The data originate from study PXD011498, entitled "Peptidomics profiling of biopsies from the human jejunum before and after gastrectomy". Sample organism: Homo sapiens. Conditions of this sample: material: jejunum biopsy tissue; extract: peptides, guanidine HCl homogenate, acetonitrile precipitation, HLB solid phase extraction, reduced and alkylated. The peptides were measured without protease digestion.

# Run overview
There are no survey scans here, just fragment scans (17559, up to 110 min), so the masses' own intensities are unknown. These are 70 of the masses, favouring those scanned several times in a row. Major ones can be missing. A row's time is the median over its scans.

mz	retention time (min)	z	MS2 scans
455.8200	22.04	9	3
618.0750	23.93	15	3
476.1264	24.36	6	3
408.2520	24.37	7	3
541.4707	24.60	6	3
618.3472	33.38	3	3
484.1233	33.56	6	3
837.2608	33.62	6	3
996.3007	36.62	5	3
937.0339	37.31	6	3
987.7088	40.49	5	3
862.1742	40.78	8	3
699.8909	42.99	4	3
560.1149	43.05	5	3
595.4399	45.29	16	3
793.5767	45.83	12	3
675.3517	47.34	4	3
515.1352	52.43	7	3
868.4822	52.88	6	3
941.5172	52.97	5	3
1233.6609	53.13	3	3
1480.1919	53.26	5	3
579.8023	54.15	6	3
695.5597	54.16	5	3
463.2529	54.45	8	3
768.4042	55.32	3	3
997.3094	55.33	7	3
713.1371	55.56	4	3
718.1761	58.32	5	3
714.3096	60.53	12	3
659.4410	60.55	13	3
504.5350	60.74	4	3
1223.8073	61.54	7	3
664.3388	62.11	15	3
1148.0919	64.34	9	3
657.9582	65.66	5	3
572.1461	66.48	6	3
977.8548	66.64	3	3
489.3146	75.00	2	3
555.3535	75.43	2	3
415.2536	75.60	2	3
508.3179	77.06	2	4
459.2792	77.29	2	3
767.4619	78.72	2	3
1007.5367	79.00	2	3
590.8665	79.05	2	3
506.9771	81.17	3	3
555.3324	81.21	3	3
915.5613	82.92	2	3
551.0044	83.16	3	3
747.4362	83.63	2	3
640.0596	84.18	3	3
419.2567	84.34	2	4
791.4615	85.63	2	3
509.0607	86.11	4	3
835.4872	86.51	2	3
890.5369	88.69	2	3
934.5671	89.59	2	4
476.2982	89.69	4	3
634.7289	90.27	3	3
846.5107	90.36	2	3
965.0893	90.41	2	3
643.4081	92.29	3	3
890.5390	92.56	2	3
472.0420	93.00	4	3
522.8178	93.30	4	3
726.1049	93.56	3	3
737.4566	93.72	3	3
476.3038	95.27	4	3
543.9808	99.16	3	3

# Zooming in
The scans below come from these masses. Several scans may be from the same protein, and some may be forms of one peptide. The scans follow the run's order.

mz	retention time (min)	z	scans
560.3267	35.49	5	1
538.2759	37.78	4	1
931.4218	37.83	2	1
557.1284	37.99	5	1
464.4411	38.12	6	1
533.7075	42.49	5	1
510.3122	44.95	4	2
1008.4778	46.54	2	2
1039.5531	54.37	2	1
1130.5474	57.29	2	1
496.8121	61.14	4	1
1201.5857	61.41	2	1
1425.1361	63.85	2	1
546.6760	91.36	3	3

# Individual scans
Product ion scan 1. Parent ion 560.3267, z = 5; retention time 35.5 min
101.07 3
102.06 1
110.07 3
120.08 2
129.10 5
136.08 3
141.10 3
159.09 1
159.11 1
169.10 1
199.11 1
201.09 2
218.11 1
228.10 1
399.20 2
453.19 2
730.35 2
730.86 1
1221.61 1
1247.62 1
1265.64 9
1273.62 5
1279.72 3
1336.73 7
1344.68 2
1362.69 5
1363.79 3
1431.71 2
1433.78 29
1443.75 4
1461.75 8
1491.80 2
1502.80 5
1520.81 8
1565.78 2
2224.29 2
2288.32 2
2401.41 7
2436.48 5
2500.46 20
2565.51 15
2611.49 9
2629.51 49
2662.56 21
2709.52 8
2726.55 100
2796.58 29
Candidate peptides:
  APEVLPKPRM[Oxidation]RGLLARRLRNHMAV - speculative, 30%
  APEVLPKPRMRGLLARRLRNHM[Oxidation]AV - speculative, 30%
  another sequence or form - tentative, 40%
Source protein: Cytochrome c oxidase subunit 6C (COX6C, P09669), if the peptide is right
Interpreted peaks for the leading candidate:
2288.32: y_19
2401.41: y_20
2500.46: y_21
2629.51: y_22
2726.55: y_23
1363.79: y_23²⁺
169.10: b_2
2436.48: y_21-CH4SO
2565.51: y_22-CH4SO
2611.49: y_22-H2O
2709.52: y_23-NH3
2662.56: b_23-H2O
141.10: a_2
102.06: immonium E
110.07: immonium H

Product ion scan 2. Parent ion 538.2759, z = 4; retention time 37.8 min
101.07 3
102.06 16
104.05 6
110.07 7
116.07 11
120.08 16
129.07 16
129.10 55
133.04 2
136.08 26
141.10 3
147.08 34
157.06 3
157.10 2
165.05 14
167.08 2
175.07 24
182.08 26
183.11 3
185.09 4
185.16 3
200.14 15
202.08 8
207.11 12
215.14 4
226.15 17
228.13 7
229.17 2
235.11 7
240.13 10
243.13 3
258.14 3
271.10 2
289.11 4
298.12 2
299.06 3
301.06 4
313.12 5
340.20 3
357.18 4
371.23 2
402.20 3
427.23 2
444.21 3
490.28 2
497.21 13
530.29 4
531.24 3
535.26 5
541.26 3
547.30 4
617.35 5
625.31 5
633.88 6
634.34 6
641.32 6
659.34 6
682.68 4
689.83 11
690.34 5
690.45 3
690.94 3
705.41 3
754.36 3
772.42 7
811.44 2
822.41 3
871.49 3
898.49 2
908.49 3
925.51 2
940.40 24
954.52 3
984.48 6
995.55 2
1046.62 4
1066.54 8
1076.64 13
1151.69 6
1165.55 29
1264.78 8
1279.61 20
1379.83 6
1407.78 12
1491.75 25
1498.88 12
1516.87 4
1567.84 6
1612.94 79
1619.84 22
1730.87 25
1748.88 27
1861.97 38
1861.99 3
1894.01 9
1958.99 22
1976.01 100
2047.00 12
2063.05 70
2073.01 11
Candidate peptides:
  SSNLEKIVNPKGEEKPSMY - firm, 99%
Source protein: Proteasome activator complex subunit 2 (PSME2, Q9UL46)
Interpreted peaks:
182.08: y_1
313.12: y_2
497.21: y_4
940.40: y_8
1165.55: y_10
689.83: y_12²⁺
1491.75: y_13
1619.84: y_14
1748.88: y_15
1861.97: y_16
1976.01: y_17
2063.05: y_18
175.07: b_2
289.11: b_3
402.20: b_4
531.24: b_5
659.34: b_6
772.42: b_7
871.49: b_8
1730.87: y_15-H2O
1958.99: y_17-NH3
157.06: b_2-H2O
271.10: b_3-H2O
641.32: b_6-H2O
147.08: a_2
157.10: internal PS-CO
167.08: internal PS-H2O
185.09: internal PS
200.14: internal NL-CO
202.08: internal SN
215.14: internal LE-CO
226.15: internal PK
228.13: internal NL
240.13: internal EK-H2O
243.13: internal LE
258.14: internal EK
340.20: internal NPK
357.18: internal NLE
371.23: internal LEK
444.21: internal SNLE
541.26: internal PKGEE
102.06: immonium E
104.05: immonium M
136.08: immonium Y

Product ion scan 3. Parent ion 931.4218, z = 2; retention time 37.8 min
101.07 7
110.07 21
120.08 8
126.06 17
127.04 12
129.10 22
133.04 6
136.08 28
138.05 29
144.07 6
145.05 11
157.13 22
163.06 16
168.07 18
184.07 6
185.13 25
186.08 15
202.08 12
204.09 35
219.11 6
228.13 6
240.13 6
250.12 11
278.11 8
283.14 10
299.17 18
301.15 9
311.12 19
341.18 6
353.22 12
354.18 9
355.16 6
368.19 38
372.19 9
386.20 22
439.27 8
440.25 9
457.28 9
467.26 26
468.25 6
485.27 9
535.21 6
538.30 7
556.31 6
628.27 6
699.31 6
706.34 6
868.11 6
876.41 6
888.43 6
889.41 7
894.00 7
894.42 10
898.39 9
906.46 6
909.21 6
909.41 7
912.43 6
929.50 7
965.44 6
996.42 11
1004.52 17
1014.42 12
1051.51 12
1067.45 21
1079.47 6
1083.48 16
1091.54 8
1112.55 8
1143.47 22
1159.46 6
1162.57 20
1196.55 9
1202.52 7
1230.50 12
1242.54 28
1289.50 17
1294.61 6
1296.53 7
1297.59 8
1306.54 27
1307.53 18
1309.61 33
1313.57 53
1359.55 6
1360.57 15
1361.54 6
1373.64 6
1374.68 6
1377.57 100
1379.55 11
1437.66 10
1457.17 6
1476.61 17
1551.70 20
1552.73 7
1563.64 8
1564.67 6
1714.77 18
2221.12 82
Candidate peptides:
  ALNSVAYERSAM[Oxidation]QNYE - firm, 99%
Source protein: Protachykinin-1 (TAC1, P20366)
Interpreted peaks:
311.12: y_2
1014.42: y_8
1143.47: y_9
1306.54: y_10
1377.57: y_11
185.13: b_2
299.17: b_3
386.20: b_4
485.27: b_5
556.31: b_6
1004.52: b_9
1091.54: b_10
1162.57: b_11
1309.61: b_12
1437.66: b_13
1551.70: b_14
1714.77: b_15
535.21: y_4-H2O
996.42: y_8-H2O
1079.47: y_9-CH4SO
1242.54: y_10-CH4SO
1289.50: y_10-NH3
1313.57: y_11-CH4SO
1359.55: y_11-H2O
368.19: b_4-H2O
467.26: b_5-H2O
468.25: b_5-NH3
538.30: b_6-H2O
157.13: a_2
457.28: a_5
184.07: internal NS-H2O
202.08: internal NS
228.13: internal LN
250.12: internal NY-CO
278.11: internal NY
283.14: internal NSV-H2O
301.15: internal NSV
372.19: internal NSVA
101.07: immonium Q
136.08: immonium Y

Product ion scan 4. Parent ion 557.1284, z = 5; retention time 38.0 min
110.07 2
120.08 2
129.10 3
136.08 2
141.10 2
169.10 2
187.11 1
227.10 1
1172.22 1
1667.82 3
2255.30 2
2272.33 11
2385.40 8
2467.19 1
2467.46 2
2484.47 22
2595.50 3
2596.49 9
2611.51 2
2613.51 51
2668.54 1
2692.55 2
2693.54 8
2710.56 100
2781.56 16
Candidate peptides:
  APEVLPKPRMRGLLARRLRNHMAV - tentative, 60%
  another sequence or form - tentative, 40%
Source protein: Cytochrome c oxidase subunit 6C (COX6C, P09669), if the peptide is right
Interpreted peaks:
2272.33: y_19
2385.40: y_20
2484.47: y_21
2613.51: y_22
2710.56: y_23
169.10: b_2
2255.30: y_19-NH3
2467.46: y_21-NH3
2595.50: y_22-H2O
2596.49: y_22-NH3
2692.55: y_23-H2O
2693.54: y_23-NH3
141.10: a_2
227.10: internal PE
110.07: immonium H

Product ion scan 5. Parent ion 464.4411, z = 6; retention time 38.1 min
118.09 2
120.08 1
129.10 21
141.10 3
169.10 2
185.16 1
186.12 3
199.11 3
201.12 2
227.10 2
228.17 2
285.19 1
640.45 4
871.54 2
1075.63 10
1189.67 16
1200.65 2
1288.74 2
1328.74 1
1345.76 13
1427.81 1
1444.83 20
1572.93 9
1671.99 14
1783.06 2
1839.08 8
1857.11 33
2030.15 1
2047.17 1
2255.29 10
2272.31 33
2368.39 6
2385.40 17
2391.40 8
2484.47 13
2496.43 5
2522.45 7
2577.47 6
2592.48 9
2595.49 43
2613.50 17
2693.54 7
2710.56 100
Candidate peptides:
  APEVLPKPRMRGLLARRLRNHMAV - good, 90%
Source protein: Cytochrome c oxidase subunit 6C (COX6C, P09669)
Interpreted peaks:
118.09: y_1
2047.17: y_17
2272.31: y_19
2385.40: y_20
2484.47: y_21
2613.50: y_22
2710.56: y_23
169.10: b_2
2030.15: y_17-NH3
2255.29: y_19-NH3
2368.39: y_20-NH3
2595.49: y_22-H2O
2693.54: y_23-NH3
141.10: a_2
199.11: internal PE-CO
227.10: internal PE
Further peaks fit a co-eluting peptide: GKVKVGVNGFGRIGRLVT, 4+, precursor 465.04. Ions: b_2 186.12, b_3 285.19, y_10 1075.63, y_11 1189.67, y_12 1288.74, y_13 1345.76, y_14 1444.83, y_15 1572.93, y_16 1671.99

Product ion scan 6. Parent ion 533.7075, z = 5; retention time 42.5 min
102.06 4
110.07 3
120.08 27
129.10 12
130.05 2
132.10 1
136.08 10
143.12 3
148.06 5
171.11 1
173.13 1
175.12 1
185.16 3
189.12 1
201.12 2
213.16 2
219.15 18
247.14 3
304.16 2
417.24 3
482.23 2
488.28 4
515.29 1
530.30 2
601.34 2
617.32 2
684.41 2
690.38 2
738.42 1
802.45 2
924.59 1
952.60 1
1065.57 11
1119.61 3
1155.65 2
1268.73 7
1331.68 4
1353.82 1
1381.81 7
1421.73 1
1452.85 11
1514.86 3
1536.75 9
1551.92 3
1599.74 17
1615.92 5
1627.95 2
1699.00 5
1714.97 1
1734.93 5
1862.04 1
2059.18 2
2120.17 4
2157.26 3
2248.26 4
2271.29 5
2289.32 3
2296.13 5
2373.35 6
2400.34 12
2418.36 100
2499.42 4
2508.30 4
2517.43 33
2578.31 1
Candidate peptides:
  FVGIKKKEERADLIAYLKKATNE - firm, 99%
Source protein: Cytochrome c (CYCS, P99999)
Interpreted peaks:
148.06: y_1
690.38: y_6
1734.93: y_15
2120.17: y_18
2248.26: y_19
2418.36: y_21
247.14: b_2
304.16: b_3
417.24: b_4
530.30: b_9²⁺
1514.86: b_13
1627.95: b_14
1699.00: b_15
1862.04: b_16
2517.43: b_22
130.05: y_1-H2O
2400.34: y_21-H2O
1268.73: b_11-H2O
2499.42: b_22-H2O
219.15: a_2
143.12: internal GI-CO
171.11: internal GI
102.06: immonium E
120.08: immonium F
136.08: immonium Y

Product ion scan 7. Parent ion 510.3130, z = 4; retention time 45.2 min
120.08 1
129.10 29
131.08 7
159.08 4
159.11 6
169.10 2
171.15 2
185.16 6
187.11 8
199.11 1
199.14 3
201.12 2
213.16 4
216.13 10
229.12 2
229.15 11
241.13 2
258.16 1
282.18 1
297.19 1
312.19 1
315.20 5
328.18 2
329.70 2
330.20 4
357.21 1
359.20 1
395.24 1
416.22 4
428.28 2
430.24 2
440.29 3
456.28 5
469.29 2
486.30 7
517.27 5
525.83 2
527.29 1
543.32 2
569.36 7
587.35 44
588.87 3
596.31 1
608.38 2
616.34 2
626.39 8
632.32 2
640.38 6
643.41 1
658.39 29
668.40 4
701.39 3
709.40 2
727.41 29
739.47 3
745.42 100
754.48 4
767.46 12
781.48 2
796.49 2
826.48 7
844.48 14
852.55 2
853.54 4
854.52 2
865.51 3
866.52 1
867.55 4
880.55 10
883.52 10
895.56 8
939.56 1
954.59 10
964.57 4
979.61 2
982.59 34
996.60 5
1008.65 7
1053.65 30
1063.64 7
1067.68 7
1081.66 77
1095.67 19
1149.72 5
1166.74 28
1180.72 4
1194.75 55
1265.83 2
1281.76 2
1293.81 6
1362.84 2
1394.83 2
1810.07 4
Candidate peptides:
  VSKPTLKEVVIVSATRTPI - firm, 99%
Source protein: Acetyl-CoA acetyltransferase, mitochondrial (ACAT1, P24752)
Interpreted peaks:
229.15: y_2
330.20: y_3
486.30: y_4
587.35: y_5
658.39: y_6
329.70: y_6²⁺
745.42: y_7
844.48: y_8
187.11: b_2
315.20: b_3
626.39: b_6
754.48: b_7
883.52: b_8
982.59: b_9
1081.66: b_10
1194.75: b_11
1293.81: b_12
1810.07: b_17
312.19: y_3-H2O
640.38: y_6-H2O
727.41: y_7-H2O
826.48: y_8-H2O
939.56: y_9-H2O
1394.83: y_13-H2O
169.10: b_2-H2O
297.19: b_3-H2O
608.38: b_6-H2O
865.51: b_8-H2O
964.57: b_9-H2O
1063.64: b_10-H2O
588.87: b_11-H2O²⁺
1362.84: b_13-H2O
159.11: a_2
954.59: a_9
1166.74: a_11
131.08: internal SA-CO
159.08: internal SA
171.15: internal VV-CO
185.16: internal VI-CO
199.11: internal PT
199.14: internal VV
201.12: internal EV-CO
213.16: internal VI
216.13: internal SK
229.12: internal EV
258.16: internal TR
328.18: internal EVV
357.21: internal KEV
359.20: internal TRT
416.22: internal SATR
430.24: internal ATRT
440.29: internal KPTL
456.28: internal KEVV
668.40: internal PTLKEV

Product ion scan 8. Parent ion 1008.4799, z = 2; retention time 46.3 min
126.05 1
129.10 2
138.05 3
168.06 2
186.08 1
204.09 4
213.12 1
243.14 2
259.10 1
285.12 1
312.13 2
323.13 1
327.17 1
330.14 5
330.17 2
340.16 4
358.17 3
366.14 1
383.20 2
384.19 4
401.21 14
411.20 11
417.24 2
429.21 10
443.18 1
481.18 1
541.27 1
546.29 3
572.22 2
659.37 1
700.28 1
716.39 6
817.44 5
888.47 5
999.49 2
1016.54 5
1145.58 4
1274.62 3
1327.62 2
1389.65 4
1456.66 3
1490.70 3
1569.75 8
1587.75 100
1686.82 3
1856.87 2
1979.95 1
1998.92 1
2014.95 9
Candidate peptides:
  ASGGGVPTDEEQATGLEREI - firm, 99%
Source protein: Cytochrome c oxidase subunit 5B, mitochondrial (COX5B, P10606)
Interpreted peaks:
417.24: y_3
546.29: y_4
659.37: y_5
716.39: y_6
817.44: y_7
888.47: y_8
1016.54: y_9
1145.58: y_10
1274.62: y_11
1389.65: y_12
1490.70: y_13
1587.75: y_14
1686.82: y_15
330.14: b_5
429.21: b_6
1569.75: y_14-H2O
312.13: b_5-H2O
411.20: b_6-H2O
401.21: a_6
999.49: parent-H2O²⁺
259.10: internal SGGG
358.17: internal QATG
443.18: internal PTDE
572.22: internal PTDEE
700.28: internal PTDEEQ

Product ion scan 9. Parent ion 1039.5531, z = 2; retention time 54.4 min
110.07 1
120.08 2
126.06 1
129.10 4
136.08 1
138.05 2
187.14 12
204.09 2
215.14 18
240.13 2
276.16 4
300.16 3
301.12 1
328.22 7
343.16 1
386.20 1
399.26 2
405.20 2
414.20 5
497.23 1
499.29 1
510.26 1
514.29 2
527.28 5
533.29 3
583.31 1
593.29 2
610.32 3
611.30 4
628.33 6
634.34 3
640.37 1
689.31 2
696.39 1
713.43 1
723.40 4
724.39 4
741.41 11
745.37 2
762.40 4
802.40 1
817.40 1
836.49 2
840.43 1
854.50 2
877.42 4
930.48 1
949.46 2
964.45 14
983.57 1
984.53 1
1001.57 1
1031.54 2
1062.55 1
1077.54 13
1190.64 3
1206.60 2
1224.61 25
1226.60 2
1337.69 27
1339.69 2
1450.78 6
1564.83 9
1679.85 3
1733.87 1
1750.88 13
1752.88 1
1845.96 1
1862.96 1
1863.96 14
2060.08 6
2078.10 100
Candidate peptides:
  TIIADNIIFLSDQTKEKE - firm, 99%
Source protein: Single-stranded DNA-binding protein, mitochondrial (SSBP1, Q04837)
Interpreted peaks:
276.16: y_2
405.20: y_3
533.29: y_4
634.34: y_5
762.40: y_6
877.42: y_7
964.45: y_8
1077.54: y_9
1224.61: y_10
1337.69: y_11
1450.78: y_12
1564.83: y_13
1679.85: y_14
840.43: y_14²⁺
1750.88: y_15
1863.96: y_16
215.14: b_2
328.22: b_3
399.26: b_4
514.29: b_5
628.33: b_6
741.41: b_7
854.50: b_8
1001.57: b_9
745.37: y_6-NH3
1206.60: y_10-H2O
1845.96: y_16-H2O
610.32: b_6-H2O
611.30: b_6-NH3
723.40: b_7-H2O
724.39: b_7-NH3
836.49: b_8-H2O
984.53: b_9-NH3
187.14: a_2
2078.10: parent
300.16: internal IAD
301.12: internal ADN
343.16: internal DNI
414.20: internal IADN
120.08: immonium F

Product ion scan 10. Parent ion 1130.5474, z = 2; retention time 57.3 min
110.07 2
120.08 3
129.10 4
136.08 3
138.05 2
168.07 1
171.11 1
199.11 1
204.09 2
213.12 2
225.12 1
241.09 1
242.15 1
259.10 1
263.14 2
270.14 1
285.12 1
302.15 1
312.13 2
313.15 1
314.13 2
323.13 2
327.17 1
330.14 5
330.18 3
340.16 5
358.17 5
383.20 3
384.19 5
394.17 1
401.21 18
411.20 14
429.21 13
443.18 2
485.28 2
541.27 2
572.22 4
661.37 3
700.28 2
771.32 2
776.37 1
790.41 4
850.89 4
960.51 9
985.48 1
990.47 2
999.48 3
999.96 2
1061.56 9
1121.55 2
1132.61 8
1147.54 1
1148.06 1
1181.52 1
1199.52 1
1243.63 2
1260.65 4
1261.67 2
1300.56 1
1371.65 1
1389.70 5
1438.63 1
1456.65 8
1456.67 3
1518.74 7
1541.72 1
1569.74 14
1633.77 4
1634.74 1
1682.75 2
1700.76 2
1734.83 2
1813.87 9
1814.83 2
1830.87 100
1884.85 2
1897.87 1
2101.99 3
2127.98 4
Relative to scan 8, this peptide measures about 244.13 Da heavier. Shared peaks include scan 8's b_5 and b_6. Moved by the same mass: scan 8's y_3 to 661.37 (y_5 here), y_4 to 790.41 (y_6 here), y_6 to 960.51 (y_8 here), y_7 to 1061.56 (y_9 here), y_8 to 1132.61 (y_10 here).
Candidate peptides:
  ASGGGVPTDEEQATGLEREIML - firm, 99%
Source protein: Cytochrome c oxidase subunit 5B, mitochondrial (COX5B, P10606)
Interpreted peaks:
263.14: y_2
661.37: y_5
790.41: y_6
960.51: y_8
1061.56: y_9
1132.61: y_10
1260.65: y_11
1389.70: y_12
1518.74: y_13
1633.77: y_14
1734.83: y_15
2101.99: y_20
330.14: b_5
429.21: b_6
1199.52: b_13
1300.56: b_14
1884.85: b_19
999.48: b_20²⁺
1243.63: y_11-NH3
1813.87: y_16-H2O
1814.83: y_16-NH3
985.48: y_18-H2O²⁺
312.13: b_5-H2O
411.20: b_6-H2O
1181.52: b_13-H2O
990.47: b_20-H2O²⁺
302.15: a_5
401.21: a_6
259.10: internal SGGG
314.13: internal PTD
358.17: internal QATG
443.18: internal PTDE
572.22: internal PTDEE
700.28: internal PTDEEQ

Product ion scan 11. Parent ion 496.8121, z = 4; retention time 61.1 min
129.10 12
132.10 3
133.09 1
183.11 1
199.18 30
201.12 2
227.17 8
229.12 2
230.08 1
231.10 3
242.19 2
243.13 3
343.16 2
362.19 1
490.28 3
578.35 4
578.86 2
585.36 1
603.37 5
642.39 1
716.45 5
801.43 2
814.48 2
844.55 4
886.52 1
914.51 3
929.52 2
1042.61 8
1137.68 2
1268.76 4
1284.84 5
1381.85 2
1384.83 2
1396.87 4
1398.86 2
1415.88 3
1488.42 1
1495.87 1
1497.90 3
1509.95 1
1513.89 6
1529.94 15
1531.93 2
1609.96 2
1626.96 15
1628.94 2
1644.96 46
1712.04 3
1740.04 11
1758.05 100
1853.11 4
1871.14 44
Candidate peptides:
  LLLDNMKKALKLLKTEL - firm, 99%
Source protein: Anterior gradient protein 2 homolog (AGR2, O95994)
Interpreted peaks:
132.10: y_1
362.19: y_3
490.28: y_4
603.37: y_5
716.45: y_6
844.55: y_7
1284.84: y_11
1415.88: y_12
1529.94: y_13
1644.96: y_14
1758.05: y_15
1871.14: y_16
227.17: b_2
1268.76: b_11
1381.85: b_12
1853.11: b_16
243.13: y_2-H2O
585.36: y_5-H2O
1398.86: y_12-NH3
1626.96: y_14-H2O
814.48: y_14-NH3²⁺
1740.04: y_15-H2O
199.18: a_2
201.12: internal LD-CO
229.12: internal LD
230.08: internal DN
231.10: internal TE
242.19: internal LK
343.16: internal LDN

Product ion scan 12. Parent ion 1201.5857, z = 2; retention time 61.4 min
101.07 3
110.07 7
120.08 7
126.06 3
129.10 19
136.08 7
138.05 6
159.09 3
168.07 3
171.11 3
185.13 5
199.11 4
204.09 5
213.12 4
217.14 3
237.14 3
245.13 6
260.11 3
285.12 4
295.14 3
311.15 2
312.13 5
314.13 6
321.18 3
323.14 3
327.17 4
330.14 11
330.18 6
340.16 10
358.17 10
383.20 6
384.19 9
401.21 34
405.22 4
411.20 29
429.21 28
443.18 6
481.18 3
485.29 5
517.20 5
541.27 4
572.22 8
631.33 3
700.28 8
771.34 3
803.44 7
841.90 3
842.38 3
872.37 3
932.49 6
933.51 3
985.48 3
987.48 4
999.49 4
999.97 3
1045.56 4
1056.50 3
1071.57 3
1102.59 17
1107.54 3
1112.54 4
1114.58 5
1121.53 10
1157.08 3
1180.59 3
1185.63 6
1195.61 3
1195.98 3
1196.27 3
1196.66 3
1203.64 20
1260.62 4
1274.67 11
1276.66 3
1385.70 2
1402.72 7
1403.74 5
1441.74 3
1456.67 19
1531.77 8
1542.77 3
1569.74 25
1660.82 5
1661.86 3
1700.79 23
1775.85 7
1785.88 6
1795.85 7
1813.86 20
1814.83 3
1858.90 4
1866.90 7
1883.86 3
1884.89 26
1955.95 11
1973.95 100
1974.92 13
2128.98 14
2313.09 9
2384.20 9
Relative to scan 10, this peptide measures about 142.08 Da heavier. The peaks in common include that scan's b_5 and b_6. Moved by the same mass: scan 10's y_2 to 405.22 (y_4 here), y_5 to 803.44 (y_7 here), y_6 to 932.49 (y_8 here), y_8 to 1102.59 (y_10 here), y_9 to 1203.64 (y_11 here).
Candidate peptides:
  ASGGGVPTDEEQATGLEREIMLAA - good, 90%
Source protein: Cytochrome c oxidase subunit 5B, mitochondrial (COX5B, P10606)
Interpreted peaks:
405.22: y_4
803.44: y_7
932.49: y_8
1045.56: y_9
1102.59: y_10
1203.64: y_11
1274.67: y_12
1402.72: y_13
1531.77: y_14
1660.82: y_15
1775.85: y_16
1973.95: y_18
987.48: y_18²⁺
330.14: b_5
429.21: b_6
2128.98: b_21
1121.53: b_22²⁺
2313.09: b_23
1185.63: y_11-H2O
1385.70: y_13-NH3
1858.90: y_17-H2O
1955.95: y_18-H2O
312.13: b_5-H2O
411.20: b_6-H2O
1112.54: b_22-H2O²⁺
401.21: a_6
171.11: internal GL
185.13: internal LA
199.11: internal PT
217.14: internal IM-CO
245.13: internal IM
314.13: internal PTD
358.17: internal QATG
443.18: internal PTDE
572.22: internal PTDEE
700.28: internal PTDEEQ
101.07: immonium Q

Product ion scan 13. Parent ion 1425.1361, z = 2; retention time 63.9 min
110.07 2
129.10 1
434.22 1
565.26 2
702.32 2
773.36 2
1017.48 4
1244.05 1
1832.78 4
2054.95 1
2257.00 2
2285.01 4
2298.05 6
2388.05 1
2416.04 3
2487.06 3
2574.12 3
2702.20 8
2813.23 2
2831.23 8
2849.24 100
Candidate peptides:
  SWYDNEFGYSNRVVDLMAHMASKE - good, 90%
Source protein: Glyceraldehyde-3-phosphate dehydrogenase (GAPDH, P04406)
Interpreted peaks:
434.22: y_4
565.26: y_5
702.32: y_6
773.36: y_7
1017.48: y_9
2054.95: y_18
2298.05: y_20
1832.78: b_15
2285.01: b_19
2416.04: b_20
2487.06: b_21
2574.12: b_22
2702.20: b_23
2257.00: a_19
2388.05: a_20
2849.24: parent
110.07: immonium H

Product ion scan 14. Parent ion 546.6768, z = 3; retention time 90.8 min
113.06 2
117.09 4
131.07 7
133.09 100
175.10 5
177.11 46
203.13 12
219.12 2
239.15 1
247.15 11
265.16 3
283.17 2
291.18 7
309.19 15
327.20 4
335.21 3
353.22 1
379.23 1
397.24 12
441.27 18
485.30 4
Candidate peptides: no confident match

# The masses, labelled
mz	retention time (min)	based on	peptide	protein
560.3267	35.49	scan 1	APEVLPKPRM[Oxidation]RGLLARRLRNHMAV (only a guess)	COX6C, if the peptide is right
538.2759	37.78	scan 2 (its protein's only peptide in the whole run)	SSNLEKIVNPKGEEKPSMY	PSME2 (rests on one peptide)
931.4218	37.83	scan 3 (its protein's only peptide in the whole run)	ALNSVAYERSAM[Oxidation]QNYE	TAC1 (rests on one peptide)
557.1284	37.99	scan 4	APEVLPKPRMRGLLARRLRNHMAV (uncertain)	COX6C, if the peptide is right
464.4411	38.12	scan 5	APEVLPKPRMRGLLARRLRNHMAV	COX6C
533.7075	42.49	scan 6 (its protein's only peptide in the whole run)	FVGIKKKEERADLIAYLKKATNE	CYCS (rests on one peptide)
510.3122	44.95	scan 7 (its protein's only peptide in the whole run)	VSKPTLKEVVIVSATRTPI	ACAT1 (rests on one peptide)
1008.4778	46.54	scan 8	ASGGGVPTDEEQATGLEREI	COX5B
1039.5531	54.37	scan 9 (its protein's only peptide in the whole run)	TIIADNIIFLSDQTKEKE	SSBP1 (rests on one peptide)
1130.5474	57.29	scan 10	ASGGGVPTDEEQATGLEREIML	COX5B
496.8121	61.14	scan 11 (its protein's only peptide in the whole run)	LLLDNMKKALKLLKTEL	AGR2 (rests on one peptide)
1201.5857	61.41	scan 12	ASGGGVPTDEEQATGLEREIMLAA	COX5B
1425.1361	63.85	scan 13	SWYDNEFGYSNRVVDLMAHMASKE	GAPDH
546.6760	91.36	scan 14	unassigned	-

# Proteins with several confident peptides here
- Scans 8, 10 and 12: 3 peptides of Cytochrome c oxidase subunit 5B, mitochondrial (COX5B, P10606). These scans cover residues 32-55 of its 129 residues.